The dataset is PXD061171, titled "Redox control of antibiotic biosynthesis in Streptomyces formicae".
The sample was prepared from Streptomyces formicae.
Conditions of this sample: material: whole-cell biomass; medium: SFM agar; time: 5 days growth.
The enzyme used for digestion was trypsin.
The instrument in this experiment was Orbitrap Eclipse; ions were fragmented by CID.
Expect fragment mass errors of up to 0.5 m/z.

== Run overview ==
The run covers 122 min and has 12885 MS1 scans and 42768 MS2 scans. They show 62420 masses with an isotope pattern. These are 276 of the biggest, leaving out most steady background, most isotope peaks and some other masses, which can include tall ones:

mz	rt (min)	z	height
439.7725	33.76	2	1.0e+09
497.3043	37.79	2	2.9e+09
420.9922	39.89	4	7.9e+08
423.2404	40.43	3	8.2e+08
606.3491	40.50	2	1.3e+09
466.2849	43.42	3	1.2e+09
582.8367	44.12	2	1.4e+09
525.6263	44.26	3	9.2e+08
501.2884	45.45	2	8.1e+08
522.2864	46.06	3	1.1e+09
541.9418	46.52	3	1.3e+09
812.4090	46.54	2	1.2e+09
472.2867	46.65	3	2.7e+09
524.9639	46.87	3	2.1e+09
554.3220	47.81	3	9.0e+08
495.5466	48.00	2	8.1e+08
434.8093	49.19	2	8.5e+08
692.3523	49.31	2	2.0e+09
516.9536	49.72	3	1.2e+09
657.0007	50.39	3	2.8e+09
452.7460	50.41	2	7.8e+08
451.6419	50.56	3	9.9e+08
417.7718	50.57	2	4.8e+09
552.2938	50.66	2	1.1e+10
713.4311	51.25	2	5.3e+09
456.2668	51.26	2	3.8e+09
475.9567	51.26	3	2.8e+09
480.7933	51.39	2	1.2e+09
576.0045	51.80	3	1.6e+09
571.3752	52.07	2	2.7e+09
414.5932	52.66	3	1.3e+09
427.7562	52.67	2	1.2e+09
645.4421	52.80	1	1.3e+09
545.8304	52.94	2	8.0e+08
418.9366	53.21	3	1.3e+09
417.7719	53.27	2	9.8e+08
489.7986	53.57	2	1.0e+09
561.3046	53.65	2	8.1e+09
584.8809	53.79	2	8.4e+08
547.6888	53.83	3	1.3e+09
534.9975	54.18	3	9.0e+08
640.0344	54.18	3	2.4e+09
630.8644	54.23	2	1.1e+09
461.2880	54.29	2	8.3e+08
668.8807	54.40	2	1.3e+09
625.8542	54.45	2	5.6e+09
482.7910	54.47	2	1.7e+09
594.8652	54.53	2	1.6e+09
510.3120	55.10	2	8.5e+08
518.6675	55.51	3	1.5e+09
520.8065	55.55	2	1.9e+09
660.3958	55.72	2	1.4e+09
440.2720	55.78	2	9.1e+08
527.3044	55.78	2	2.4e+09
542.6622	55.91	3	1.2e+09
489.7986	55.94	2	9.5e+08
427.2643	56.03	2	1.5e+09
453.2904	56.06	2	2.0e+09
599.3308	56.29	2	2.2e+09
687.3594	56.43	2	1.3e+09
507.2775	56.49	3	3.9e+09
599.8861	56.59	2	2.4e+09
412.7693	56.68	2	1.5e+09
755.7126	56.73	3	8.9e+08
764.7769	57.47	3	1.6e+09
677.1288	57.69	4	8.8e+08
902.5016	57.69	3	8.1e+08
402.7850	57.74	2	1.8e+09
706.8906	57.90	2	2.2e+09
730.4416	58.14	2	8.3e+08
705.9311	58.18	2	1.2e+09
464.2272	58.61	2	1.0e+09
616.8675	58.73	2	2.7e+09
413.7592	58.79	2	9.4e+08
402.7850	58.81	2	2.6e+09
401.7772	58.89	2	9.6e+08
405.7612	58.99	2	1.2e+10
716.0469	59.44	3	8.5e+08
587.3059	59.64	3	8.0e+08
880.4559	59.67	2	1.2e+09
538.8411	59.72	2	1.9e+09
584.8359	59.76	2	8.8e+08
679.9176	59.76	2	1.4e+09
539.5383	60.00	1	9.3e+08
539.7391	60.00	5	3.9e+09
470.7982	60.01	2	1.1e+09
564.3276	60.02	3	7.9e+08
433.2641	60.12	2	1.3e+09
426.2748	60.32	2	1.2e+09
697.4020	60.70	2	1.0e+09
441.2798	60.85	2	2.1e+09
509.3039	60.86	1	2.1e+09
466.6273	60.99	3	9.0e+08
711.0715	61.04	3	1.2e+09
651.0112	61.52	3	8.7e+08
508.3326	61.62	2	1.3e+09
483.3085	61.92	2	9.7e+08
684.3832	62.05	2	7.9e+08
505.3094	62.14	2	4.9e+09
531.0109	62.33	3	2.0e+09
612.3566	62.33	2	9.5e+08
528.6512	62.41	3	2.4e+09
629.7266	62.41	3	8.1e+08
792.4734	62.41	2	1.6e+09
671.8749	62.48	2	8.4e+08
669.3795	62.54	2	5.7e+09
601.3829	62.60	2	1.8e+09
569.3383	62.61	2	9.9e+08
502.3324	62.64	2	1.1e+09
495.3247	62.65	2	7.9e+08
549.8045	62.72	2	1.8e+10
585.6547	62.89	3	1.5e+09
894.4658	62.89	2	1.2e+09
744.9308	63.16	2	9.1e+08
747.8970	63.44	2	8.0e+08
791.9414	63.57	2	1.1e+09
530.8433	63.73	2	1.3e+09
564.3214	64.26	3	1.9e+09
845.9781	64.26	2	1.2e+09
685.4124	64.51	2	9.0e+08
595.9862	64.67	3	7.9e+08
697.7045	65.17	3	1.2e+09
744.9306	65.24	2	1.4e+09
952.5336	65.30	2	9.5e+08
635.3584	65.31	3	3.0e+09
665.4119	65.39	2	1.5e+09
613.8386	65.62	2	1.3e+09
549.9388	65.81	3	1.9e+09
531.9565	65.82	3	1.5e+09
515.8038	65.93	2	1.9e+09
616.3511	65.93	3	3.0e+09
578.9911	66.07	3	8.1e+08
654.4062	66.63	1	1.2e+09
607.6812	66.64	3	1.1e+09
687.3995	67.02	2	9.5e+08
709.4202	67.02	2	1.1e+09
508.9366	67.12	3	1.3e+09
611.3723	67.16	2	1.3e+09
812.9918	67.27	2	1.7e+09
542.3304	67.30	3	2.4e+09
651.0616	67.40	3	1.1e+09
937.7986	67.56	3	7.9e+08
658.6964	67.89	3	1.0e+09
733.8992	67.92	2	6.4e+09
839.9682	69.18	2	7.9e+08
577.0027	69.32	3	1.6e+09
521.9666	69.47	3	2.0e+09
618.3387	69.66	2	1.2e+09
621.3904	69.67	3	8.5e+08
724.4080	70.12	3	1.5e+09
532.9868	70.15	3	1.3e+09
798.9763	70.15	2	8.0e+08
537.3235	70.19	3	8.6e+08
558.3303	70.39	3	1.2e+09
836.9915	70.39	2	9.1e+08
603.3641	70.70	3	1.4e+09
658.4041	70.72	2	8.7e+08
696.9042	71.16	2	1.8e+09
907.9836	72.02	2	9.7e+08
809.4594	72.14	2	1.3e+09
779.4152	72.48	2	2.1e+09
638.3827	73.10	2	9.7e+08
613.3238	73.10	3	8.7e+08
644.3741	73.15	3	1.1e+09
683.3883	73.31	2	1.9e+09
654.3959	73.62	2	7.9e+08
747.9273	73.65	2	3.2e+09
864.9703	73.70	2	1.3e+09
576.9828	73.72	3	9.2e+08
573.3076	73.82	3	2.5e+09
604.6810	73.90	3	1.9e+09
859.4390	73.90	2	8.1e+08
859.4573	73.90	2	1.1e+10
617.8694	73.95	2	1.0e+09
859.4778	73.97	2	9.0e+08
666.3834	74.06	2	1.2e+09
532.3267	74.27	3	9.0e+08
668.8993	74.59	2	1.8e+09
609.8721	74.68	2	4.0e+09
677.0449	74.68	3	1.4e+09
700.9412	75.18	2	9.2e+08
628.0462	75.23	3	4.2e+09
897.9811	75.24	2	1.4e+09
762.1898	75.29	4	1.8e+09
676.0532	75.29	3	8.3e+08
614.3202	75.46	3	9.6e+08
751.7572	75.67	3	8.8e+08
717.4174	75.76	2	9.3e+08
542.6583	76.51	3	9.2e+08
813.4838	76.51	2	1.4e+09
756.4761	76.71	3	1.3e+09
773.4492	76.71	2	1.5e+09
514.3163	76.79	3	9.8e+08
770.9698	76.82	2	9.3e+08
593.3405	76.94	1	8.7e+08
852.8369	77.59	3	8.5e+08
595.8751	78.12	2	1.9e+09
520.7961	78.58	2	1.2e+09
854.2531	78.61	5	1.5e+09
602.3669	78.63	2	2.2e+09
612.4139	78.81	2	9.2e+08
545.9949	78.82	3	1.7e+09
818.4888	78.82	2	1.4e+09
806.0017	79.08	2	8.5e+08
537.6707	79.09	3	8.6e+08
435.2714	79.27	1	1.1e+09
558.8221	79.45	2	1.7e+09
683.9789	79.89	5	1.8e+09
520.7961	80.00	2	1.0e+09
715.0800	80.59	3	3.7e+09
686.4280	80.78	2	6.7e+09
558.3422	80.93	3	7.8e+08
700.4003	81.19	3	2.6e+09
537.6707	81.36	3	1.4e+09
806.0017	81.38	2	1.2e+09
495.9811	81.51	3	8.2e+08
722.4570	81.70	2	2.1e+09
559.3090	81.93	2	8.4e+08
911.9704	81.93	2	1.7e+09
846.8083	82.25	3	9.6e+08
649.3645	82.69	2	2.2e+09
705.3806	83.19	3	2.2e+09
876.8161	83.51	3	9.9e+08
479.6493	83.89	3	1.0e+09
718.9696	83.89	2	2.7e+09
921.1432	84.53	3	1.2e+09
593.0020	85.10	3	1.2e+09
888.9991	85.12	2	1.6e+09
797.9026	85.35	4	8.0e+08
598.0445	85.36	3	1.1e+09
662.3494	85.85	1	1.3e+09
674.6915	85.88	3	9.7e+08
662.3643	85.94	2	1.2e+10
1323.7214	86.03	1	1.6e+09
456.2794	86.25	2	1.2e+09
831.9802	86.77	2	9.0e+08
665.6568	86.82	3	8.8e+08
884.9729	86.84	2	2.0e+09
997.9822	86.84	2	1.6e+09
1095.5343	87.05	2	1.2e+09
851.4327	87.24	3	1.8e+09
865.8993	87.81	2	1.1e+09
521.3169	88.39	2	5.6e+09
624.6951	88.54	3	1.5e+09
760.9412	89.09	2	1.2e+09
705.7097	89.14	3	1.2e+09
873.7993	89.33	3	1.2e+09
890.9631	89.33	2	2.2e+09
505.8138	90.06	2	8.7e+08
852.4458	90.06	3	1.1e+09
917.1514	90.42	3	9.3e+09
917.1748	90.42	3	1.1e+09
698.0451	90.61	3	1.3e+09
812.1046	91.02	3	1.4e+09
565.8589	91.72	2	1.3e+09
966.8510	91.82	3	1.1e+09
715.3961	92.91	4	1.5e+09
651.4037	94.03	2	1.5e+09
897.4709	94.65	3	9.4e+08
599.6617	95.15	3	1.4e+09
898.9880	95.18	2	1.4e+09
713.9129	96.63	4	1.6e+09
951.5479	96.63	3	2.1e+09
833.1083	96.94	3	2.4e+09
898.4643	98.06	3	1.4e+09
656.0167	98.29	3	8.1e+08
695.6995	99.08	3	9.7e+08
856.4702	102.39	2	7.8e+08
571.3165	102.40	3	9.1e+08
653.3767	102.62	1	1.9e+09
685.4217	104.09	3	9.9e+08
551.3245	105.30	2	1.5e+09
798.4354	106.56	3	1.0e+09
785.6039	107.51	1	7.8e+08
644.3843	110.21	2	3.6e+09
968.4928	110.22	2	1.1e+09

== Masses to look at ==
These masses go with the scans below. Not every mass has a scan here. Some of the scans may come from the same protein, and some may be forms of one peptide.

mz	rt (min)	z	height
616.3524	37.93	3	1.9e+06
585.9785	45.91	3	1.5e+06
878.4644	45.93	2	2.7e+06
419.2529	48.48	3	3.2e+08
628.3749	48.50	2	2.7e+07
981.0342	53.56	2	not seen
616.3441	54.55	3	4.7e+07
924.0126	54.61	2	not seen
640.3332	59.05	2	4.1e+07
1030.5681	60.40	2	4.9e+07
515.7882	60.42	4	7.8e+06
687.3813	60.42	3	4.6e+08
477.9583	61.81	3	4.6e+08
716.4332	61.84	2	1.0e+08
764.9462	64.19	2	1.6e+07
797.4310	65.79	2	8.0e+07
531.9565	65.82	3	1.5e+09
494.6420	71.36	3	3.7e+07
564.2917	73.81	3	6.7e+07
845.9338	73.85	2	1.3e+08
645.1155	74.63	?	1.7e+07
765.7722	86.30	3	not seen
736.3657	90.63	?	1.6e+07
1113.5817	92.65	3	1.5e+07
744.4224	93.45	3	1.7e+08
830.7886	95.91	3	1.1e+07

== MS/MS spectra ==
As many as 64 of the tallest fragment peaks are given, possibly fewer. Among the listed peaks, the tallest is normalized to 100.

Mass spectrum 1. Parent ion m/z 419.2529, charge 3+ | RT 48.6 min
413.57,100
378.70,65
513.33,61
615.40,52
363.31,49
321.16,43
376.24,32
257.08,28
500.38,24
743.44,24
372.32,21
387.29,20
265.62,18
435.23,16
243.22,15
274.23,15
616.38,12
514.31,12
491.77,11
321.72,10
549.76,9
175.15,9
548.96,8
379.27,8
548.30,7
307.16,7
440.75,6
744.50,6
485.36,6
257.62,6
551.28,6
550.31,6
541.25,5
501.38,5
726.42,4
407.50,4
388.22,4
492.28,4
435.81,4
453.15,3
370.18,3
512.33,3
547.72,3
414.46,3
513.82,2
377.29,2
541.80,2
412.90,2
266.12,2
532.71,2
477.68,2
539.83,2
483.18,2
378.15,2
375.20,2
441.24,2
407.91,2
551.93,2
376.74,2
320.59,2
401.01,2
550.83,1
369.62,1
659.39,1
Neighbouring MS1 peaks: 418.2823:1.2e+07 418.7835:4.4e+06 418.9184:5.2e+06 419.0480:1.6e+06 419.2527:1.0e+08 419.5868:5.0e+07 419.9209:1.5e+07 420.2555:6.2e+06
Assignments:
m/z 175.15: y1 +R
m/z 274.23: y2 +V
m/z 387.29: y3 +L
m/z 500.38: y4 +L
m/z 615.40: y5 +D
m/z 743.44: y6 +Q
m/z 372.32: y6++
m/z 440.75: y7++ +H
m/z 376.24: b1 +(+304.21)-A
m/z 513.33: b2 +H
m/z 321.16: b3++ +Q
m/z 378.70: b4++ +D
m/z 435.23: b5++ +L
m/z 491.77: b6++ +L
m/z 726.42: y6-NH3
m/z 363.31: y6-H2O++
m/z 485.36: a2
m/z 257.08: b2++ or y2-NH3
m/z 413.57: parent-H2O+++
m/z 388.22: y3 13C
m/z 501.38: y4 13C
m/z 616.38: y5 13C
m/z 744.50: y6 13C
Proposed sequence: (+304.21)-AHQDLLVR (confident, 99%)
From: Glutamate-binding protein of ABC transporter system (KY5_5909c, A0A291QHD0)

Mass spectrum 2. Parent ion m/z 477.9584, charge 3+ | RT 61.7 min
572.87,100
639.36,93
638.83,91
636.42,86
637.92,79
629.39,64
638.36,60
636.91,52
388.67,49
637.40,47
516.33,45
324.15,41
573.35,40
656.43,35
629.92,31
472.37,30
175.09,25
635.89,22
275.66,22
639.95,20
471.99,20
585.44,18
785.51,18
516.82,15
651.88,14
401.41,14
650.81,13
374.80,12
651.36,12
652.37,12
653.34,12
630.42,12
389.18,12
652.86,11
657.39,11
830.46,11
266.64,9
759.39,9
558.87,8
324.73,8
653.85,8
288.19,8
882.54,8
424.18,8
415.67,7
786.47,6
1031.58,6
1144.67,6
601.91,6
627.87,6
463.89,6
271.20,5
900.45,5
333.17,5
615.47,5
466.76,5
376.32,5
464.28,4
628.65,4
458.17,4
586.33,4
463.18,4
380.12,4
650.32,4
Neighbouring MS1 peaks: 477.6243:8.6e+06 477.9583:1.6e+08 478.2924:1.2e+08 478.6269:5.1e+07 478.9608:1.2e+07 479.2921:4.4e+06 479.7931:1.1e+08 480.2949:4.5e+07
Assignments:
m/z 175.09: y1 +R
m/z 288.19: y2 +I
m/z 401.41: y3 +I
m/z 472.37: y4 +A
m/z 585.44: y5 +L
m/z 656.43: y6 +A
m/z 785.51: y7 +E
m/z 900.45: y8 +D
m/z 376.32: b1 +(+304.21)-A
m/z 266.64: b2++ +R
m/z 324.15: b3++ +D
m/z 388.67: b4++ +E
m/z 424.18: b5++ +A
m/z 1031.58: b7 +LA
m/z 516.33: b7++
m/z 1144.67: b8 +I
m/z 572.87: b8++
m/z 271.20: y2-NH3
m/z 882.54: y8-H2O
m/z 759.39: b4-NH3
m/z 830.46: b5-NH3
m/z 629.39: b9++ or b3-H2O
m/z 586.33: y5 13C
m/z 657.39: y6 13C
m/z 786.47: y7 13C
Proposed sequence: (+304.21)-ARDEALAIIR (confident, 99%)
From: Phosphomannomutase (KY5_3193c, A0A291Q924)

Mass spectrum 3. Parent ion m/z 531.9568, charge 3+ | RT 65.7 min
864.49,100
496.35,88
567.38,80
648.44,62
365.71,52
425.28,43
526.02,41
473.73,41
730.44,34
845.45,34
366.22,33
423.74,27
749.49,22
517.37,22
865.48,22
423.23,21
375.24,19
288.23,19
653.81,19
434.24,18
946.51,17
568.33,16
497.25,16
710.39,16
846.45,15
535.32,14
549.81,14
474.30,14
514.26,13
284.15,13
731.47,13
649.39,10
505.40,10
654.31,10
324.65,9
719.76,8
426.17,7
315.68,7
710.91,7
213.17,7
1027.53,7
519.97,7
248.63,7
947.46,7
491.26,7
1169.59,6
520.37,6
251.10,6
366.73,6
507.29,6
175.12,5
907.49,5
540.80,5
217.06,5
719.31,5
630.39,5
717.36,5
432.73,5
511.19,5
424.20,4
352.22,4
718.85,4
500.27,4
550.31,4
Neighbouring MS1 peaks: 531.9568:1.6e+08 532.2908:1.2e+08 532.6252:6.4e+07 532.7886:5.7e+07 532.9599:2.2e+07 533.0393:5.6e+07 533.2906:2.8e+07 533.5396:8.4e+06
Assignments:
m/z 175.12: y1 +R
m/z 288.23: y2 +L
m/z 425.28: y3 +H
m/z 213.17: y3++
m/z 496.35: y4 +A
m/z 248.63: y4++
m/z 567.38: y5 +A
m/z 284.15: y5++
m/z 730.44: y6 +Y
m/z 365.71: y6++
m/z 845.45: y7 +D
m/z 423.23: y7++
m/z 946.51: y8 +T
m/z 473.73: y8++
m/z 434.24: b1 +(+304.21)-E
m/z 535.32: b2 +T
m/z 648.44: b3 +L
m/z 749.49: b4 +T
m/z 375.24: b4++
m/z 864.49: b5 +D
m/z 432.73: b5++
m/z 1027.53: b6 +Y
m/z 514.26: b6++
m/z 549.81: b7++ +A
m/z 1169.59: b8 +A
m/z 653.81: b9++ +H
m/z 710.39: b10++ +L
m/z 517.37: b2-H2O
m/z 630.39: b3-H2O
m/z 505.40: b6-H2O++
m/z 540.80: b7-H2O++
m/z 507.29: a2
m/z 526.02: parent-H2O+++
m/z 426.17: y3 13C
m/z 497.25: y4 13C
m/z 568.33: y5 13C
m/z 649.39: b3 13C
m/z 846.45: y7 13C
m/z 865.48: b5 13C
m/z 947.46: y8 13C
Proposed sequence: (+304.21)-ETLTDYAAHLR (confident, 99%)
From: Phosphomannomutase (KY5_3193c, A0A291Q924)

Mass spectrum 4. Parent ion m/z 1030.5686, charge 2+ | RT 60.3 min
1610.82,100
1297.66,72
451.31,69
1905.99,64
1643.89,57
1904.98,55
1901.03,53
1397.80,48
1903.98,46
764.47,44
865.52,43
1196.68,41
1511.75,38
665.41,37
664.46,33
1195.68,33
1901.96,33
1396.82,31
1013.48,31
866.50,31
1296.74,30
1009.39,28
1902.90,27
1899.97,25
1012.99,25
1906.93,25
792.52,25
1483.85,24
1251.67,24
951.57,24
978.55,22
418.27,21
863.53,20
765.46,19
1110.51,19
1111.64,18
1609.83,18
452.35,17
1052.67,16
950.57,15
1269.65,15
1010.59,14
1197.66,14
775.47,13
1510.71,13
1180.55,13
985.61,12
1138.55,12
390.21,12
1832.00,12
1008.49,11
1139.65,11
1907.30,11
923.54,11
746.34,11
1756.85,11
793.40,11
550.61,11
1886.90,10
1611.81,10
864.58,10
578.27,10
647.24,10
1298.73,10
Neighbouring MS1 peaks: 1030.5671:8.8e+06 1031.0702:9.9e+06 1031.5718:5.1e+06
Assignments:
m/z 451.31: y1 +K(+304.21)
m/z 664.46: y3 +NV
m/z 792.52: y4 +Q
m/z 863.53: y5 +A
m/z 950.57: y6 +S
m/z 1138.55: y8 +ST
m/z 1195.68: y9 +G
m/z 1296.74: y10 +T
m/z 418.27: b1 +(+304.21)-L
m/z 578.27: b2 +C(+57.02)
m/z 665.41: b3 +S
m/z 764.47: b4 +V
m/z 865.52: b5 +T
m/z 1110.51: b8 +GST
m/z 1197.66: b9 +S
m/z 1396.82: b11 +AQ
m/z 1510.71: b12 +N
m/z 1609.83: b13 +V
m/z 775.47: y4-NH3
m/z 746.34: b4-H2O
m/z 390.21: a1
m/z 452.35: y1 13C
m/z 765.46: b4 13C
m/z 793.40: y4 13C
m/z 864.58: y5 13C
m/z 1139.65: y8 13C
Proposed sequence: (+304.21)-LC(+57.02)SVTGSTSAQNVK(+304.21) (confident, 99%)
From: Glutamate-binding protein of ABC transporter system (KY5_5909c, A0A291QHD0)

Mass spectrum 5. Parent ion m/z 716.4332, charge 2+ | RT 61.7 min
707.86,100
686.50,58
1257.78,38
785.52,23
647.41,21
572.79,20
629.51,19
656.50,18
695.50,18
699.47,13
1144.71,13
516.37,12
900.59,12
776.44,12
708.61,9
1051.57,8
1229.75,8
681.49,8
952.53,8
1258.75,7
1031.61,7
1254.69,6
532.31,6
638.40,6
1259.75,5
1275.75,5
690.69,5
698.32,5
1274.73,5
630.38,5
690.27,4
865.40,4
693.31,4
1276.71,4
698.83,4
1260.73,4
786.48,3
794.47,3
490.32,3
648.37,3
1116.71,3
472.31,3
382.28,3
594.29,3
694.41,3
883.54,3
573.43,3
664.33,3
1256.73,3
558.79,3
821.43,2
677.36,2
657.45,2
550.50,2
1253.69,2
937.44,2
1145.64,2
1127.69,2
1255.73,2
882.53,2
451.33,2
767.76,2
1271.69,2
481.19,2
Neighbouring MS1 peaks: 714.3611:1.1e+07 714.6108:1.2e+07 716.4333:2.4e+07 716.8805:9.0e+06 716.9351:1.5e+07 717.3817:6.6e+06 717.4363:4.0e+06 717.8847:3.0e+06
Same neutral mass as scan 2, at another charge and at about the same time. Shared peaks include that scan's b7, b7++, b8, b8++, y4, y6, y7 and y8.
Assignments:
m/z 472.31: y4
m/z 656.50: y6 +AL
m/z 785.52: y7 +E
m/z 900.59: y8 +D
m/z 532.31: b2 +(+304.21)-AR
m/z 647.41: b3 +D
m/z 776.44: b4 +E
m/z 1031.61: b7 +ALA
m/z 516.37: b7++
m/z 1144.71: b8 +I
m/z 572.79: b8++
m/z 1257.78: b9 +I
m/z 882.53: y8-H2O
m/z 883.54: y8-NH3
m/z 1127.69: b8-NH3
m/z 1116.71: a8
m/z 1229.75: a9
m/z 629.51: b9++ or b3-H2O
m/z 707.86: parent-H2O++
m/z 648.37: b3 13C
m/z 657.45: y6 13C
m/z 786.48: y7 13C
m/z 1145.64: b8 13C
m/z 1258.75: b9 13C
Proposed sequence: (+304.21)-ARDEALAIIR (confident, 99%)
From: Phosphomannomutase (KY5_3193c, A0A291Q924)

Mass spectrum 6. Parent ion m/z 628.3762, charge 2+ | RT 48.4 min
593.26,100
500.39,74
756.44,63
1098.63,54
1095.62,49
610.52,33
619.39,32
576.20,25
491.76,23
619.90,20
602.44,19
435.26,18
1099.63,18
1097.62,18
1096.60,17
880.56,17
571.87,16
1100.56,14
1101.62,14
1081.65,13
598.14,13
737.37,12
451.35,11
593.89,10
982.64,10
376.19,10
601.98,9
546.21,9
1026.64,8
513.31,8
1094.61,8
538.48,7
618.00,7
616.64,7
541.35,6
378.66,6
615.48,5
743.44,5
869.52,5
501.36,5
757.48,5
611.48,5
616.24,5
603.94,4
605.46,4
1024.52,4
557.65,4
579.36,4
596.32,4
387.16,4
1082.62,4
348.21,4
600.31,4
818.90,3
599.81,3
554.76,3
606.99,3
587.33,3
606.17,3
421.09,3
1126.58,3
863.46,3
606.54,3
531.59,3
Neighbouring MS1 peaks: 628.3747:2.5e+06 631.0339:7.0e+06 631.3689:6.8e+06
The same neutral mass as scan 1, at another charge and at about the same time. Recurring here: that scan's b1, b2, b5++, y4, y5 and y6.
Assignments:
m/z 500.39: y4
m/z 615.48: y5 +D
m/z 743.44: y6 +Q
m/z 880.56: y7 +H
m/z 376.19: b1 +(+304.21)-A
m/z 513.31: b2 +H
m/z 756.44: b4 +QD
m/z 869.52: b5 +L
m/z 435.26: b5++
m/z 982.64: b6 +L
m/z 1081.65: b7 +V
m/z 863.46: y7-NH3
m/z 348.21: a1
m/z 619.39: parent-H2O++
m/z 501.36: y4 13C
m/z 757.48: b4 13C
m/z 1082.62: b7 13C
Proposed sequence: (+304.21)-AHQDLLVR (confident, 99%)
From: Glutamate-binding protein of ABC transporter system (KY5_5909c, A0A291QHD0)

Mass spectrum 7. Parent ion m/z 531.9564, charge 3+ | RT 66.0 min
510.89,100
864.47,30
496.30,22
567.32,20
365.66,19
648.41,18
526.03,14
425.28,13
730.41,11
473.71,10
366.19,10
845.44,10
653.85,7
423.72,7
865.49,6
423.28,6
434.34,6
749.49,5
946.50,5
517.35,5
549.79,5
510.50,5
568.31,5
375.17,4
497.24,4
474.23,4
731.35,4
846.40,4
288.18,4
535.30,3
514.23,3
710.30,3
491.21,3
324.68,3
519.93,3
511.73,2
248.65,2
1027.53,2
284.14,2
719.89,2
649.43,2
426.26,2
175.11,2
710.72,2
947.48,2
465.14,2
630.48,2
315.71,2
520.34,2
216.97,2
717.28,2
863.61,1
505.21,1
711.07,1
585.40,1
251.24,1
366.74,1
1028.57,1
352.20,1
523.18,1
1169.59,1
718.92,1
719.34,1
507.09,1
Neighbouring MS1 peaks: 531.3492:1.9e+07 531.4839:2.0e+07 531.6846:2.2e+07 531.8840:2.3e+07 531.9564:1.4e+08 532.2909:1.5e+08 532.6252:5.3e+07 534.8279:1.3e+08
Same precursor as scan 3 and at about the same time. Recurring here: that scan's y5, y5++, y6, y6++, y7, y7++, y8 and y8++.
Assignments:
m/z 288.18: y2 +LR
m/z 425.28: y3 +H
m/z 496.30: y4 +A
m/z 248.65: y4++
m/z 567.32: y5 +A
m/z 284.14: y5++
m/z 730.41: y6 +Y
m/z 365.66: y6++
m/z 845.44: y7 +D
m/z 423.28: y7++
m/z 946.50: y8 +T
m/z 473.71: y8++
m/z 434.34: b1 +(+304.21)-E
m/z 535.30: b2 +T
m/z 648.41: b3 +L
m/z 749.49: b4 +T
m/z 864.47: b5 +D
m/z 1027.53: b6 +Y
m/z 514.23: b6++
m/z 549.79: b7++ +A
m/z 1169.59: b8 +A
m/z 653.85: b9++ +H
m/z 710.30: b10++ +L
m/z 517.35: b2-H2O
m/z 526.03: parent-H2O+++
m/z 426.26: y3 13C
m/z 497.24: y4 13C
m/z 568.31: y5 13C
m/z 649.43: b3 13C
m/z 846.40: y7 13C
m/z 865.49: b5 13C
m/z 947.48: y8 13C
m/z 1028.57: b6 13C
Proposed sequence: (+304.21)-ETLTDYAAHLR (confident, 99%)
From: Phosphomannomutase (KY5_3193c, A0A291Q924)

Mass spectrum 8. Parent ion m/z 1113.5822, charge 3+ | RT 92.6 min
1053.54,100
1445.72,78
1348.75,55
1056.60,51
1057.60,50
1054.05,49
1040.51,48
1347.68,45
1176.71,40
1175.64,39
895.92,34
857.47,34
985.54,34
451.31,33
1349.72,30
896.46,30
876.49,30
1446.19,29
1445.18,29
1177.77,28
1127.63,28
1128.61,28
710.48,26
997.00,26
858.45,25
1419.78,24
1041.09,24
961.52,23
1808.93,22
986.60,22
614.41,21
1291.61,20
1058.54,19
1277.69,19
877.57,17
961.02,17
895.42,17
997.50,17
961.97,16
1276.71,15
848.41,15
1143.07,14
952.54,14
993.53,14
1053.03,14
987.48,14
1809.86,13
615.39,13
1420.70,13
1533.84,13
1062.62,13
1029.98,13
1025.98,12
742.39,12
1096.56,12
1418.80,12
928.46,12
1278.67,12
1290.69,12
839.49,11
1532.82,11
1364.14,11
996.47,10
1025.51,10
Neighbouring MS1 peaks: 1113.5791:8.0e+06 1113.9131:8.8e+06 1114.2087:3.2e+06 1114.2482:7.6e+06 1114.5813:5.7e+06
Assignments:
m/z 451.31: y1 +K(+304.21)
m/z 614.41: y2 +Y
m/z 742.39: y3 +Q
m/z 857.47: y4 +D
m/z 985.54: y5 +Q
m/z 1056.60: y6 +A
m/z 1127.63: y7 +A
m/z 1290.69: y8 +Y
m/z 1347.68: y9 +G
m/z 1418.80: y10 +A
m/z 876.49: b7
m/z 1062.62: b9 +DA
m/z 1175.64: b10 +L
m/z 1276.71: b11 +T
m/z 848.41: b15++
m/z 961.02: b17++ +IL
m/z 997.00: b18++ +A
m/z 1025.51: b19++ +G
m/z 1445.18: b26++
m/z 895.42: b16-H2O++
m/z 877.57: b7 13C
m/z 986.60: y5 13C
Proposed sequence: (+304.21)-GLSSGAVDALTTDDSILAGYAAQDQYK(+304.21) (confident, 99%)
From: Glutamate-binding protein of ABC transporter system (KY5_5909c, A0A291QHD0)

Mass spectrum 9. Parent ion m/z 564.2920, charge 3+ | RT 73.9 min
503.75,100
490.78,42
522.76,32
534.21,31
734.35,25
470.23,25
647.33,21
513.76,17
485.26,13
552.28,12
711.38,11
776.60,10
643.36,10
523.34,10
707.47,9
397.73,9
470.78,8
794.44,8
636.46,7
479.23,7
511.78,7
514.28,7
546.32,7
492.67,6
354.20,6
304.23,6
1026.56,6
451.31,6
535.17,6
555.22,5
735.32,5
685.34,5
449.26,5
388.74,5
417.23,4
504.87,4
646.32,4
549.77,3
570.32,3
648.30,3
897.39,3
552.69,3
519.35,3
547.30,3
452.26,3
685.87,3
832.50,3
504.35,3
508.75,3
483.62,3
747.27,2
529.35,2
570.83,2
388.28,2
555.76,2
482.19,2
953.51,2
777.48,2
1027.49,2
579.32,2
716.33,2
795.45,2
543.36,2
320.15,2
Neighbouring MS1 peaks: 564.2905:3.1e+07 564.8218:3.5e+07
Assignments:
m/z 304.23: y2 +ER
m/z 534.21: y4 +N(+0.98)D
m/z 647.33: y5 +I
m/z 734.35: y6 +S
m/z 897.39: y7 +Y
m/z 449.26: y7++
m/z 636.46: b3 +(+304.21)-FIA
m/z 707.47: b4 +A
m/z 794.44: b5 +S
m/z 397.73: b5++
m/z 522.76: b7++ +YS
m/z 470.23: b6-H2O++
m/z 1026.56: b7-H2O
m/z 513.76: b7-H2O++
m/z 535.17: y4 13C
m/z 648.30: y5 13C
m/z 735.32: y6 13C
m/z 795.45: b5 13C
m/z 1027.49: b7-H2O 13C
Proposed sequence: (+304.21)-FIAASYSIN(+0.98)DER (fairly confident, 95%)
From: Glutamate-binding protein of ABC transporter system (KY5_5909c, A0A291QHD0)

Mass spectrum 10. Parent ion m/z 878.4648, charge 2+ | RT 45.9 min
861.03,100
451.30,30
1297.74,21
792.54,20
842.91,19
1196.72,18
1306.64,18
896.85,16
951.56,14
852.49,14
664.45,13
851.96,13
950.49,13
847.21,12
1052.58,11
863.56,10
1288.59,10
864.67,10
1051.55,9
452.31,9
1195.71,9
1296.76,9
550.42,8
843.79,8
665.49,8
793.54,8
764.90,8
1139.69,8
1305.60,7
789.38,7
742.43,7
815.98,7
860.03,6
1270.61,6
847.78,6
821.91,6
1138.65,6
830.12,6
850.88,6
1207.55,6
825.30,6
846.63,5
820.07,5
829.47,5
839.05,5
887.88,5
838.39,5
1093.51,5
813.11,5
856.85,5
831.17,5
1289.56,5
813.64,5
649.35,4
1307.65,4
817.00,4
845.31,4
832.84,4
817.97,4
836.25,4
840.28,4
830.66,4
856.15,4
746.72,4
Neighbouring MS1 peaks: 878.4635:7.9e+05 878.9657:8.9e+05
Relative to scan 4, the neutral mass is about 304.21 Da lighter. Recurring here: scan 4's y1, y3, y4, y5, y6, y8, y9 and y10. Shifted by that mass: scan 4's b13 to 1305.60.
Assignments:
m/z 451.30: y1 +K(+304.21)
m/z 550.42: y2 +V
m/z 664.45: y3 +N
m/z 792.54: y4 +Q
m/z 863.56: y5 +A
m/z 950.49: y6 +S
m/z 1051.55: y7 +T
m/z 1138.65: y8 +S
m/z 1195.71: y9 +G
m/z 1296.76: y10 +T
m/z 821.91: y13++ +C(+57.02)SV
m/z 1305.60: b13
m/z 1288.59: b13-NH3
m/z 452.31: y1 13C
m/z 793.54: y4 13C
m/z 1289.56: b13-NH3 13C
Proposed sequence: LC(+57.02)SVTGSTSAQNVK(+304.21) (confident, 99%)
From: Glutamate-binding protein of ABC transporter system (KY5_5909c, A0A291QHD0)

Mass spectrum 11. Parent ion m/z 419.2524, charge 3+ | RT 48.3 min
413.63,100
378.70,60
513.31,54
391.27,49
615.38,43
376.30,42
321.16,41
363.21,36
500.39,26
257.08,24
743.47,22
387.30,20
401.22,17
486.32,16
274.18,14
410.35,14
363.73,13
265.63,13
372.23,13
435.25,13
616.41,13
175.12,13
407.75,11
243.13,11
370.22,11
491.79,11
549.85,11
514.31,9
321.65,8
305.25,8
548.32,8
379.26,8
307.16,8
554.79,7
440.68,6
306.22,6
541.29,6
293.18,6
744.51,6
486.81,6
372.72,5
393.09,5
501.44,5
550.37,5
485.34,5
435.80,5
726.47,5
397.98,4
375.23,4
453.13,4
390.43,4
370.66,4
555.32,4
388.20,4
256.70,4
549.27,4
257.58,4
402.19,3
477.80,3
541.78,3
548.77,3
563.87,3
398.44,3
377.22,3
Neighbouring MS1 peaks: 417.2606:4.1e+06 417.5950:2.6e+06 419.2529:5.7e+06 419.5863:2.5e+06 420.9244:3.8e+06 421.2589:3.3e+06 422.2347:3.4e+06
Same precursor as scan 1 and at about the same time. Shared peaks include scan 1's b6++, y1, y2, y3, y4, y5, y6 and y6++.
Assignments:
m/z 175.12: y1 +R
m/z 274.18: y2 +V
m/z 387.30: y3 +L
m/z 500.39: y4 +L
m/z 615.38: y5 +D
m/z 743.47: y6 +Q
m/z 372.23: y6++
m/z 376.30: b1 +(+304.21)-A
m/z 513.31: b2 +H
m/z 321.16: b3++ +Q
m/z 378.70: b4++ +D
m/z 435.25: b5++ +L
m/z 491.79: b6++ +L
m/z 541.29: b7++ +V
m/z 485.34: a2
m/z 257.08: b2++ or y2-NH3
m/z 413.63: parent-H2O+++
m/z 377.22: b1 13C
m/z 388.20: y3 13C
m/z 501.44: y4 13C
m/z 514.31: b2 13C
m/z 616.41: y5 13C
m/z 744.51: y6 13C
Proposed sequence: (+304.21)-AHQDLLVR (confident, 99%)
From: Glutamate-binding protein of ABC transporter system (KY5_5909c, A0A291QHD0)

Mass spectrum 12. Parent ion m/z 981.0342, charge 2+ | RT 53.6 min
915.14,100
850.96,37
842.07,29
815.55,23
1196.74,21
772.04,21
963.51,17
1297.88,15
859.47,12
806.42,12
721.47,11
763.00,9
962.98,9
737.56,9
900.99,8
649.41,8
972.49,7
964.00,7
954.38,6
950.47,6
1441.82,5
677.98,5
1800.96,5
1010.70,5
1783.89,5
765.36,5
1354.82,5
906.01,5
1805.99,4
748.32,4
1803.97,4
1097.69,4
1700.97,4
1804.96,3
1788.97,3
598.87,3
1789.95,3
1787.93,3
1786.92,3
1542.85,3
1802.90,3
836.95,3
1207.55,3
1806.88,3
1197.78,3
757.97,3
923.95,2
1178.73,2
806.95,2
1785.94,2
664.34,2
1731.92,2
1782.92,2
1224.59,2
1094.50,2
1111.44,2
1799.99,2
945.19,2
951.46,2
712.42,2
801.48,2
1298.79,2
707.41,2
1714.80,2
Assignments:
m/z 664.34: y7
m/z 765.36: y8 +T
m/z 1224.59: y12
m/z 737.56: b1 +(+304.21)-K(+304.21)
m/z 1010.70: b3 +LC(+57.02)
m/z 1097.69: b4 +S
m/z 1196.74: b5 +V
m/z 1297.88: b6 +T
m/z 1354.82: b7 +G
m/z 677.98: b7++
m/z 1441.82: b8 +S
m/z 721.47: b8++
m/z 1542.85: b9 +T
m/z 772.04: b9++
m/z 815.55: b10++ +S
m/z 1700.97: b11 +A
m/z 850.96: b11++
m/z 915.14: b12++ +Q
m/z 748.32: y8-NH3
m/z 1094.50: y11-NH3
m/z 1207.55: y12-NH3
m/z 1178.73: b5-H2O
m/z 763.00: b9-H2O++
m/z 842.07: b11-H2O++
m/z 1197.78: b5 13C
m/z 1298.79: b6 13C
Proposed sequence: (+304.21)-K(+304.21)LC(+57.02)SVTGSTSAQN (confident, 99%)
From: Glutamate-binding protein of ABC transporter system (KY5_5909c, A0A291QHD0)

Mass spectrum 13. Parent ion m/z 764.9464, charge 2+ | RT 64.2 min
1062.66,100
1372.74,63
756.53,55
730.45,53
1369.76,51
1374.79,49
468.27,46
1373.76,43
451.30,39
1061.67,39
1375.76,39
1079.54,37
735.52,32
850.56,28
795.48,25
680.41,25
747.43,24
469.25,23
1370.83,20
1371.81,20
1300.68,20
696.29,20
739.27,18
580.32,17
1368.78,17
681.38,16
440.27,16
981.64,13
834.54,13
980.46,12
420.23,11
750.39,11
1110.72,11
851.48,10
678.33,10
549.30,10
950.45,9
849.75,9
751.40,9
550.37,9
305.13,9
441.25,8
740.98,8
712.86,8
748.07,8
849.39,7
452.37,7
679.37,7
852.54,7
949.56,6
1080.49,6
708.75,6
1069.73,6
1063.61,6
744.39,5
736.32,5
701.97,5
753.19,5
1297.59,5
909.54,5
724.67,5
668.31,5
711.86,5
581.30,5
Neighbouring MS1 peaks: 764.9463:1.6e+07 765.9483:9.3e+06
Assignments:
m/z 451.30: y1 +K(+304.21)
m/z 580.32: y2 +E
m/z 750.39: y4 +AV
m/z 849.75: y5 +V
m/z 1061.67: y7 +PD
m/z 468.27: b1 +(+304.21)-Y
m/z 680.41: b3 +PD
m/z 850.56: b5 +VA
m/z 949.56: b6 +V
m/z 440.27: a1
m/z 452.37: y1 13C
m/z 581.30: y2 13C
m/z 851.48: b5 13C
Proposed sequence: (+304.21)-YPDVAVEK(+304.21) (confident, 99%)
From: Universal stress protein family (KY5_0123c, A0A291Q0F1)

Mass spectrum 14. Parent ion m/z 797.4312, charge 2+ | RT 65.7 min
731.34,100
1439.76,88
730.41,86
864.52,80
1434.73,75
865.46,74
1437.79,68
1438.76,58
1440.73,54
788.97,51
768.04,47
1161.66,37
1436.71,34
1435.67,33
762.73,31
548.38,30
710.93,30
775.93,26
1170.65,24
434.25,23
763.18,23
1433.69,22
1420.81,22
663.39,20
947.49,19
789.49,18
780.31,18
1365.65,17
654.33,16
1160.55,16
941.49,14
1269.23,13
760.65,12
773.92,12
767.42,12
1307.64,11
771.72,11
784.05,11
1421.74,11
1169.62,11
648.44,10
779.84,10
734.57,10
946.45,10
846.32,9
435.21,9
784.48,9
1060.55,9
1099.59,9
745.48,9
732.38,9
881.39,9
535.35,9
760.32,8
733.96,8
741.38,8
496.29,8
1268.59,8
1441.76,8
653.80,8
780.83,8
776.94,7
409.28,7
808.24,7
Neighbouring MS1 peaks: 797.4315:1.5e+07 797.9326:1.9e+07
Same neutral mass as scan 7, at another charge and at about the same time. The peaks in common include scan 7's b2, b3, b5, b8, b9++, y4, y6 and y8.
Assignments:
m/z 496.29: y4
m/z 730.41: y6 +YA
m/z 946.45: y8 +TD
m/z 1160.55: y10 +TL
m/z 434.25: b1 +(+304.21)-E
m/z 535.35: b2 +T
m/z 648.44: b3 +L
m/z 864.52: b5 +TD
m/z 1169.62: b8 +YAA
m/z 653.80: b9++ +H
m/z 731.34: b4-H2O
m/z 846.32: b5-H2O
m/z 435.21: b1 13C
m/z 732.38: b4-H2O 13C
Proposed sequence: (+304.21)-ETLTDYAAHLR (confident, 99%)
From: Phosphomannomutase (KY5_3193c, A0A291Q924)

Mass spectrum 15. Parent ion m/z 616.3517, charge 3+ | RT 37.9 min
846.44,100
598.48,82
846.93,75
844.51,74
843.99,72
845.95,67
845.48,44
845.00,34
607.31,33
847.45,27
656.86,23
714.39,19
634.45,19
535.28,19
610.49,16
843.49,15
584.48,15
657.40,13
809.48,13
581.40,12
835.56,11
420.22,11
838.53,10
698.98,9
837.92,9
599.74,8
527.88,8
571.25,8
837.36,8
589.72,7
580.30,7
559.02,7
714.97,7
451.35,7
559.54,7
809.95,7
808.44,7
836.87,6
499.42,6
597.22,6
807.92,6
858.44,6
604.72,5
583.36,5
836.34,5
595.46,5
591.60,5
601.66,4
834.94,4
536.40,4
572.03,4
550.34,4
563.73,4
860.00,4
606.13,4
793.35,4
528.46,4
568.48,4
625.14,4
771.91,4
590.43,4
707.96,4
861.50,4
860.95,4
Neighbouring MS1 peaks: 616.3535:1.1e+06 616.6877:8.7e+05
Assignments:
m/z 451.35: y1 +K(+304.21)
m/z 527.88: y5++
m/z 599.74: y7++ +GS
m/z 656.86: y8++ +N
m/z 714.39: y9++ +D
m/z 420.22: b1 +(+304.21)-D
m/z 535.28: b2 +D
m/z 793.35: b5 +NGS
m/z 698.98: b9++
m/z 610.49: parent-H2O+++
m/z 536.40: b2 13C
Proposed sequence: (+304.21)-DDNGSGGGK(+304.21)K(+304.21) (fairly confident, 90%)
From: Glutamate-binding protein of ABC transporter system (KY5_5909c, A0A291QHD0)

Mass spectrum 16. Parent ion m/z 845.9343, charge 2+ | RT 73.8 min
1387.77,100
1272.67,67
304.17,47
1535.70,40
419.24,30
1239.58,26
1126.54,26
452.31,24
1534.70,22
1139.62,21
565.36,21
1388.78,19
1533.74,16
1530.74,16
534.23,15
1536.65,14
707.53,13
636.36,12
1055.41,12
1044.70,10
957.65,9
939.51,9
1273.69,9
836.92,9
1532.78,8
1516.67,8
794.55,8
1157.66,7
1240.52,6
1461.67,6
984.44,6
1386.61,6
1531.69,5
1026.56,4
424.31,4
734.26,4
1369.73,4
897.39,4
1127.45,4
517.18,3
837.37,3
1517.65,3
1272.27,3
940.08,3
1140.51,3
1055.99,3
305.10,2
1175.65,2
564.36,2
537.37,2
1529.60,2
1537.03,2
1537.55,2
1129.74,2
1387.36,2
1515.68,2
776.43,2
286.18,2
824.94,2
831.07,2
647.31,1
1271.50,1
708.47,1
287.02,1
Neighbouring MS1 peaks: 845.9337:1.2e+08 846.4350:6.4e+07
Same neutral mass as scan 9, in a different charge state and at about the same time. Shared peaks include that scan's b3, b4, b5, y2, y4, y5, y6 and y7.
Assignments:
m/z 304.17: y2 +ER
m/z 419.24: y3 +D
m/z 534.23: y4 +N(+0.98)
m/z 647.31: y5 +I
m/z 734.26: y6 +S
m/z 897.39: y7 +Y
m/z 984.44: y8 +S
m/z 1055.41: y9 +A
m/z 1126.54: y10 +A
m/z 1239.58: y11 +I
m/z 452.31: b1 +(+304.21)-F
m/z 565.36: b2 +I
m/z 636.36: b3 +A
m/z 707.53: b4 +A
m/z 794.55: b5 +S
m/z 957.65: b6 +Y
m/z 1044.70: b7 +S
m/z 1157.66: b8 +I
m/z 1272.67: b9 +N(+0.98)
m/z 1387.77: b10 +D
m/z 1516.67: b11 +E
m/z 286.18: y2-H2O
m/z 517.18: y4-NH3
m/z 776.43: b5-H2O
m/z 939.51: b6-H2O
m/z 1026.56: b7-H2O
m/z 1139.62: b8-H2O
m/z 1369.73: b10-H2O
m/z 424.31: a1
m/z 537.37: a2
m/z 1129.74: a8
m/z 836.92: parent-H2O++
m/z 708.47: b4 13C
m/z 1127.45: y10 13C
m/z 1140.51: b8-H2O 13C
m/z 1240.52: y11 13C
m/z 1273.69: b9 13C
m/z 1388.78: b10 13C
m/z 1517.65: b11 13C
Proposed sequence: (+304.21)-FIAASYSIN(+0.98)DER (confident, 99%)
From: Glutamate-binding protein of ABC transporter system (KY5_5909c, A0A291QHD0)

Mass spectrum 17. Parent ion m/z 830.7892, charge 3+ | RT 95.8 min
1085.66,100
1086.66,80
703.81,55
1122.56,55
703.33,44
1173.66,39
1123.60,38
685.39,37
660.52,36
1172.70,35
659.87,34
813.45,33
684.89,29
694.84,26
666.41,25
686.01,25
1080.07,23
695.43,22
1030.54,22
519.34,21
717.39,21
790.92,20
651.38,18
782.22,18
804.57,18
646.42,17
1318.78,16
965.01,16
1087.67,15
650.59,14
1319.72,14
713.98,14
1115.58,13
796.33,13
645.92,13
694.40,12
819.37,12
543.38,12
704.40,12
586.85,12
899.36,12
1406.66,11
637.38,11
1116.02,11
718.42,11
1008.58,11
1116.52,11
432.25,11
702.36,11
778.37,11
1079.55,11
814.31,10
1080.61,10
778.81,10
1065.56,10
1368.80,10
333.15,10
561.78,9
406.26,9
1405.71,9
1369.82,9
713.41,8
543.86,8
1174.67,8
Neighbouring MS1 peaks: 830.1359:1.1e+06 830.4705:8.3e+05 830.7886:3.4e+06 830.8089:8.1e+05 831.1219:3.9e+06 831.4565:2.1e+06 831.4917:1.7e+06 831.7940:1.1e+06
Assignments:
m/z 333.15: y3 +ASR
m/z 432.25: y4 +V
m/z 717.39: y7 +TAL
m/z 1085.66: y11
m/z 543.38: y11++
m/z 1172.70: y12 +S
m/z 586.85: y12++
m/z 1368.80: y14 +PV
m/z 685.39: y14++
m/z 713.41: y15++ +G
m/z 650.59: b3 +(+304.21)-FVV
m/z 1008.58: b6 +DEN
m/z 1065.56: b7 +G
m/z 1122.56: b8 +G
m/z 1318.78: b10 +PV
m/z 659.87: b10++
m/z 1405.71: b11 +S
m/z 703.81: b11++
m/z 1030.54: b18++
m/z 1080.07: b19++ +V
m/z 1115.58: b20++ +A
m/z 813.45: y8-NH3
m/z 694.40: b11-H2O++
m/z 718.42: y7 13C
m/z 814.31: y8-NH3 13C
m/z 1086.66: y11 13C
m/z 1123.60: b8 13C
m/z 1319.72: b10 13C
m/z 1369.82: y14 13C
Proposed sequence: (+304.21)-FVVDENGGPVSPSAITALVASR (fairly confident, 90%)
From: Phosphomannomutase (KY5_3193c, A0A291Q924)

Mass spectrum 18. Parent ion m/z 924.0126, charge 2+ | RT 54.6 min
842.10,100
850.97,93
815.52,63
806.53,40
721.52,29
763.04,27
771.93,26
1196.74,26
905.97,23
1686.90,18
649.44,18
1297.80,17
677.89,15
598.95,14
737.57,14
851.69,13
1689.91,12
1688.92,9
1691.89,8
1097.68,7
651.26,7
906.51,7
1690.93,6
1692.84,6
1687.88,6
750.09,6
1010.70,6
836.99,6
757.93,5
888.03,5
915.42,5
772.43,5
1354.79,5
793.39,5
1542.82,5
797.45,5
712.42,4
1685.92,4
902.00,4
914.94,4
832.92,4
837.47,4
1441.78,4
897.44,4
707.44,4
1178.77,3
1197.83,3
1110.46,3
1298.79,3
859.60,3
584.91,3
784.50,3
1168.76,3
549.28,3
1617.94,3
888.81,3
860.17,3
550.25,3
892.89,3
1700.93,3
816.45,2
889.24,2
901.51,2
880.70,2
Against scan 12, the neutral mass is about 114.04 Da lighter. The peaks in common include scan 12's b7++, b8, b8++, b9, b9++, b10++, b11 and b11++. Moved by the same mass: scan 12's y8 to 651.26 (y7 here), y12 to 1110.46 (y11 here).
Assignments:
m/z 651.26: y7
m/z 837.47: y9 +SV
m/z 1110.46: y11 +LC(+57.02)
m/z 737.57: b1 +(+304.21)-K(+304.21)
m/z 1010.70: b3 +LC(+57.02)
m/z 1097.68: b4 +S
m/z 1196.74: b5 +V
m/z 1297.80: b6 +T
m/z 649.44: b6++
m/z 1354.79: b7 +G
m/z 677.89: b7++
m/z 1441.78: b8 +S
m/z 721.52: b8++
m/z 1542.82: b9 +T
m/z 771.93: b9++
m/z 815.52: b10++ +S
m/z 1700.93: b11 +A
m/z 850.97: b11++
m/z 1178.77: b5-H2O
m/z 763.04: b9-H2O++
m/z 806.53: b10-H2O++
m/z 842.10: b11-H2O++
m/z 1168.76: a5
m/z 1197.83: b5 13C
m/z 1298.79: b6 13C
Proposed sequence: (+304.21)-K(+304.21)LC(+57.02)SVTGSTSAQ (confident, 99%)
From: Glutamate-binding protein of ABC transporter system (KY5_5909c, A0A291QHD0)

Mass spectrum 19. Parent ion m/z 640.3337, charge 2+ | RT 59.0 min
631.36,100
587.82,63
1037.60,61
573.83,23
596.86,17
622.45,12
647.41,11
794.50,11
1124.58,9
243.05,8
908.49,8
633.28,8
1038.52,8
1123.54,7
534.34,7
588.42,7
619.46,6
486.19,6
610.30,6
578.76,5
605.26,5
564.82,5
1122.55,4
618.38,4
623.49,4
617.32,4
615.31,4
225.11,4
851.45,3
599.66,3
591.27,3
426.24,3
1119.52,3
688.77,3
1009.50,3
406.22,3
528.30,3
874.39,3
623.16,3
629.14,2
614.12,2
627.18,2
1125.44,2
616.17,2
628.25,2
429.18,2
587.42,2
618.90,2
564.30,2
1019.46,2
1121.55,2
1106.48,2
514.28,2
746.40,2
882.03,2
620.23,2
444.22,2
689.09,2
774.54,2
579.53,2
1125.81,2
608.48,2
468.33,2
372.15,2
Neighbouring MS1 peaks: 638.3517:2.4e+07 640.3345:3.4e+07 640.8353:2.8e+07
Assignments:
m/z 243.05: y2 +HS
m/z 372.15: y3 +E
m/z 429.18: y4 +G
m/z 486.19: y5 +G
m/z 633.28: y6 +F
m/z 874.39: y9 +GAI
m/z 406.22: b1 +(+304.21)-T
m/z 534.34: b3 +GA
m/z 647.41: b4 +I
m/z 794.50: b5 +F
m/z 851.45: b6 +G
m/z 908.49: b7 +G
m/z 1037.60: b8 +E
m/z 587.82: b9++ +H
m/z 225.11: y2-H2O
m/z 615.31: y6-H2O
m/z 619.46: a4
m/z 631.36: parent-H2O++
m/z 1038.52: b8 13C
Proposed sequence: (+304.21)-TGAIFGGEHS (confident, 99%)
From: Phosphomannomutase (KY5_3193c, A0A291Q924)

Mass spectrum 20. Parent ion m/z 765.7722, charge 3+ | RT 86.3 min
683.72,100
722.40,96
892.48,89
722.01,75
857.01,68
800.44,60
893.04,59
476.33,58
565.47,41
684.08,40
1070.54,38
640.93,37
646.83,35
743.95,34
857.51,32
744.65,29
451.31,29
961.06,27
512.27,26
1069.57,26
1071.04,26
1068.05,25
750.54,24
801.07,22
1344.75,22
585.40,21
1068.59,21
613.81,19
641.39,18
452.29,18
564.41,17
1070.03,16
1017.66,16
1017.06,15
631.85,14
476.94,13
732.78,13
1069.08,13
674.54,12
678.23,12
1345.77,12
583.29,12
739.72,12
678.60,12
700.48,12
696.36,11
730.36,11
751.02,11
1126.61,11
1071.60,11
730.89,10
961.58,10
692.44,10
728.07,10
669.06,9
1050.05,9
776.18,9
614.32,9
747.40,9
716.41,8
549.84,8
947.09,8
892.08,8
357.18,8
Assignments:
m/z 512.27: y4
m/z 583.29: y5 +A
m/z 696.36: y6 +L
m/z 1069.57: y9 +PYL
m/z 1126.61: y10 +G
m/z 1344.75: y12 +FA
m/z 730.36: y13++ +D
m/z 476.33: b3++ +(+304.21)-K(+304.21)VD
m/z 549.84: b4++ +F
m/z 585.40: b5++ +A
m/z 613.81: b6++ +G
m/z 743.95: b8++ +PY
m/z 800.44: b9++ +L
m/z 857.01: b10++ +L
m/z 892.48: b11++ +A
m/z 961.06: b12++ +H
m/z 641.39: b12+++
m/z 683.72: b13+++ +Q
m/z 722.40: b14+++ +D
m/z 357.18: y3-H2O
m/z 1345.77: y12 13C
Proposed sequence: (+304.21)-K(+304.21)VDFAGPYLLAHQDL (confident, 99%)
From: Glutamate-binding protein of ABC transporter system (KY5_5909c, A0A291QHD0)

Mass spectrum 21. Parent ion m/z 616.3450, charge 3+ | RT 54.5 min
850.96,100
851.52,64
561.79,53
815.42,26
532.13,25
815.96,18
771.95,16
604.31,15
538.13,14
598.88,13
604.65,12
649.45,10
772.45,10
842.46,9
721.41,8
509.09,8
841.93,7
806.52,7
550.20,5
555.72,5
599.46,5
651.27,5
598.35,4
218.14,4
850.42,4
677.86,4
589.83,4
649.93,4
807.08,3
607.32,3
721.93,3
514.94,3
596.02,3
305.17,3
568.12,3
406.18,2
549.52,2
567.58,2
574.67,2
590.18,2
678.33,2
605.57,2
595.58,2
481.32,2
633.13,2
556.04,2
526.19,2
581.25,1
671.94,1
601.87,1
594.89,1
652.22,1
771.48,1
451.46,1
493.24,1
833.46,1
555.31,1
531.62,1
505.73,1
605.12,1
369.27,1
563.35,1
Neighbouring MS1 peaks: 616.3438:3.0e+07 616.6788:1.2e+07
The same neutral mass as scan 18, at another charge and at about the same time. Recurring here: that scan's b6++, b7++, b8++, b9++, b10++, b11++ and y7.
Assignments:
m/z 218.14: y2 +AQ
m/z 305.17: y3 +S
m/z 406.18: y4 +T
m/z 550.20: y6 +GS
m/z 651.27: y7 +T
m/z 549.52: b4++
m/z 598.88: b5++ +V
m/z 649.45: b6++ +T
m/z 677.86: b7++ +G
m/z 721.41: b8++ +S
m/z 771.95: b9++ +T
m/z 815.42: b10++ +S
m/z 850.96: b11++ +A
m/z 842.46: b11-NH3++ or b11-H2O++
m/z 652.22: y7 13C
Proposed sequence: (+304.21)-K(+304.21)LC(+57.02)SVTGSTSAQ (confident, 99%)
From: Glutamate-binding protein of ABC transporter system (KY5_5909c, A0A291QHD0)

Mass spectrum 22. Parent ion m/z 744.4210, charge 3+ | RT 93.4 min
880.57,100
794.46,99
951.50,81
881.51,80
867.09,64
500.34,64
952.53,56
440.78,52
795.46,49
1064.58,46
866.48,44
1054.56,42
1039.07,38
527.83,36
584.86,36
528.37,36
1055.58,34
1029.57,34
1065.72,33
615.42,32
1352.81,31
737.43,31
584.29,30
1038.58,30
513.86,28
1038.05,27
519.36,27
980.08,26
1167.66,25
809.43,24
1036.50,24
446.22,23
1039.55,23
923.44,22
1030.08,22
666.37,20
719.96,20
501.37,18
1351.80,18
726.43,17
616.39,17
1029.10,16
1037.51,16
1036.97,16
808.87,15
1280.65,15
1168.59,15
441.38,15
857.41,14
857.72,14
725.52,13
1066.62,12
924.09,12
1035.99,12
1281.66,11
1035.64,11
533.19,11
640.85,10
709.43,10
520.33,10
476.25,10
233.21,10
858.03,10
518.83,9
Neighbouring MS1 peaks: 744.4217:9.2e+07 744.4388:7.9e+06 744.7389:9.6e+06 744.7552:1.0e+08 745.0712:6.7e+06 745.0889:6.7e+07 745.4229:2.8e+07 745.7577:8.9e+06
Against scan 6, this peptide measures about 975.50 Da heavier. The peaks in common include that scan's y4, y5 and y7. Shifted by that mass, divided by the ion's charge: scan 6's b1 to 1351.80 (b10 here), b5++ to 923.44 (b14++ here).
Assignments:
m/z 500.34: y4
m/z 615.42: y5 +D
m/z 880.57: y7 +HQ
m/z 440.78: y7++
m/z 951.50: y8 +A
m/z 476.25: y8++
m/z 1064.58: y9 +L
m/z 533.19: y9++
m/z 519.36: b2 +(+304.21)-VD
m/z 666.37: b3 +F
m/z 737.43: b4 +A
m/z 794.46: b5 +G
m/z 446.22: b6++ +P
m/z 1054.56: b7 +Y
m/z 1167.66: b8 +L
m/z 584.29: b8++
m/z 1280.65: b9 +L
m/z 640.85: b9++
m/z 1351.80: b10 +A
m/z 809.43: b12++ +HQ
m/z 866.48: b13++ +D
m/z 923.44: b14++ +L
m/z 1029.57: b16++ +LV
m/z 725.52: y6-H2O
m/z 726.43: y6-NH3
m/z 1036.50: b7-H2O
m/z 709.43: a4
m/z 857.41: y15++ or b13-H2O++
m/z 501.37: y4 13C
m/z 520.33: b2 13C
m/z 616.39: y5 13C
m/z 795.46: b5 13C
m/z 952.53: y8 13C
m/z 1055.58: b7 13C
m/z 1065.72: y9 13C
m/z 1168.59: b8 13C
m/z 1281.66: b9 13C
Proposed sequence: (+304.21)-VDFAGPYLLAHQDLLVR (confident, 99%)
From: Glutamate-binding protein of ABC transporter system (KY5_5909c, A0A291QHD0)

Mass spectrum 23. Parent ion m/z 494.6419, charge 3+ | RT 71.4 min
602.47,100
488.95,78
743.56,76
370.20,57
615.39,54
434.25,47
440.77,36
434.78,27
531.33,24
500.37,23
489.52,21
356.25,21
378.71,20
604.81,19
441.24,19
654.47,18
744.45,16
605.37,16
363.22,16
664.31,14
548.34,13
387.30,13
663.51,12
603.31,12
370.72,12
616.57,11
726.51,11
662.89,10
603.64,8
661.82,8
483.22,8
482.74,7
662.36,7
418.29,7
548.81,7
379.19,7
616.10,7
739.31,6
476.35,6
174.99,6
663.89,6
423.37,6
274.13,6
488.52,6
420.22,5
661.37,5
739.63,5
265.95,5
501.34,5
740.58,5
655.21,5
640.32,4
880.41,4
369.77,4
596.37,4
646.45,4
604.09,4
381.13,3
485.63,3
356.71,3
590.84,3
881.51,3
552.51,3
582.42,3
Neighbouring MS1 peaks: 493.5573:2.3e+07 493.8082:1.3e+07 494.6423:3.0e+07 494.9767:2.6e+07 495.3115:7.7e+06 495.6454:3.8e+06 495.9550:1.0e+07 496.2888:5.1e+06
Compared with scan 6, the neutral mass is about 226.17 Da heavier. The peaks in common include scan 6's y4, y5 and y6. Moved by the same mass, divided by the ion's charge: scan 6's b1 to 602.47 (b3 here), b2 to 739.63 (b4 here), b5++ to 548.34 (b7++ here).
Assignments:
m/z 274.13: y2 +VR
m/z 387.30: y3 +L
m/z 500.37: y4 +L
m/z 615.39: y5 +D
m/z 743.56: y6 +Q
m/z 440.77: y7++ +H
m/z 476.35: y8++ +A
m/z 418.29: b1 +(+304.21)-L
m/z 531.33: b2 +L
m/z 602.47: b3 +A
m/z 739.63: b4 +H
m/z 370.20: b4++
m/z 434.25: b5++ +Q
m/z 548.34: b7++ +DL
m/z 604.81: b8++ +L
m/z 654.47: b9++ +V
m/z 363.22: y6-H2O++
m/z 488.95: parent-H2O+++
m/z 501.34: y4 13C
m/z 603.31: b3 13C
m/z 744.45: y6 13C
Proposed sequence: (+304.21)-LLAHQDLLVR (confident, 99%)
From: Glutamate-binding protein of ABC transporter system (KY5_5909c, A0A291QHD0)

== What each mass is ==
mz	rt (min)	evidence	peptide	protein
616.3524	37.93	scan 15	(+304.21)-DDNGSGGGK(+304.21)K(+304.21)	Glutamate-binding protein of ABC transporter system (A0A291QHD0)
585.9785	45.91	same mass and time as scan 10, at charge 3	LC(+57.02)SVTGSTSAQNVK(+304.21)	Glutamate-binding protein of ABC transporter system (A0A291QHD0)
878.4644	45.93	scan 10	LC(+57.02)SVTGSTSAQNVK(+304.21)	Glutamate-binding protein of ABC transporter system (A0A291QHD0)
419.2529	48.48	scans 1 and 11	(+304.21)-AHQDLLVR	Glutamate-binding protein of ABC transporter system (A0A291QHD0)
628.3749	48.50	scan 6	(+304.21)-AHQDLLVR	Glutamate-binding protein of ABC transporter system (A0A291QHD0)
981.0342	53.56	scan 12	(+304.21)-K(+304.21)LC(+57.02)SVTGSTSAQN	Glutamate-binding protein of ABC transporter system (A0A291QHD0)
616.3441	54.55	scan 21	(+304.21)-K(+304.21)LC(+57.02)SVTGSTSAQ	Glutamate-binding protein of ABC transporter system (A0A291QHD0)
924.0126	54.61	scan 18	(+304.21)-K(+304.21)LC(+57.02)SVTGSTSAQ	Glutamate-binding protein of ABC transporter system (A0A291QHD0)
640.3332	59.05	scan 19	(+304.21)-TGAIFGGEHS	Phosphomannomutase (A0A291Q924)
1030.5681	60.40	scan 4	(+304.21)-LC(+57.02)SVTGSTSAQNVK(+304.21)	Glutamate-binding protein of ABC transporter system (A0A291QHD0)
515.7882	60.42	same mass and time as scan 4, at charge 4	(+304.21)-LC(+57.02)SVTGSTSAQNVK(+304.21)	Glutamate-binding protein of ABC transporter system (A0A291QHD0)
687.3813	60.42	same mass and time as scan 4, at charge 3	(+304.21)-LC(+57.02)SVTGSTSAQNVK(+304.21)	Glutamate-binding protein of ABC transporter system (A0A291QHD0)
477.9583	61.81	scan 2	(+304.21)-ARDEALAIIR	Phosphomannomutase (A0A291Q924)
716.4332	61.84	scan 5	(+304.21)-ARDEALAIIR	Phosphomannomutase (A0A291Q924)
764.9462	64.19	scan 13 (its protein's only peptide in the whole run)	(+304.21)-YPDVAVEK(+304.21)	Universal stress protein family (A0A291Q0F1) (rests on one peptide)
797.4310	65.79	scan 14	(+304.21)-ETLTDYAAHLR	Phosphomannomutase (A0A291Q924)
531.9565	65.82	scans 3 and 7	(+304.21)-ETLTDYAAHLR	Phosphomannomutase (A0A291Q924)
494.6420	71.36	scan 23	(+304.21)-LLAHQDLLVR	Glutamate-binding protein of ABC transporter system (A0A291QHD0)
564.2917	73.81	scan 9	(+304.21)-FIAASYSIN(+0.98)DER	Glutamate-binding protein of ABC transporter system (A0A291QHD0)
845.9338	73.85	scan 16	(+304.21)-FIAASYSIN(+0.98)DER	Glutamate-binding protein of ABC transporter system (A0A291QHD0)
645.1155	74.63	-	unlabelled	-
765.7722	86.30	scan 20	(+304.21)-K(+304.21)VDFAGPYLLAHQDL	Glutamate-binding protein of ABC transporter system (A0A291QHD0)
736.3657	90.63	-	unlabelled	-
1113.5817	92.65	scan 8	(+304.21)-GLSSGAVDALTTDDSILAGYAAQDQYK(+304.21)	Glutamate-binding protein of ABC transporter system (A0A291QHD0)
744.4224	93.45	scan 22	(+304.21)-VDFAGPYLLAHQDLLVR	Glutamate-binding protein of ABC transporter system (A0A291QHD0)
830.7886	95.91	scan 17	(+304.21)-FVVDENGGPVSPSAITALVASR	Phosphomannomutase (A0A291Q924)

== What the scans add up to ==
- Scans 1, 4, 6, 8, 9, 10, 11, 12, 15, 16, 18, 20, 21, 22 and 23: 10 peptides of Glutamate-binding protein of ABC transporter system (KY5_5909c, A0A291QHD0). These scans cover residues 29-38, 101-112, 115-132, 147-161 and 182-208 of its 277 residues.
- Scans 2, 3, 5, 7, 14, 17 and 19: 4 peptides of Phosphomannomutase (KY5_3193c, A0A291Q924). These scans cover residues 153-163, 250-271, 320-329 and 444-453 of its 454 residues.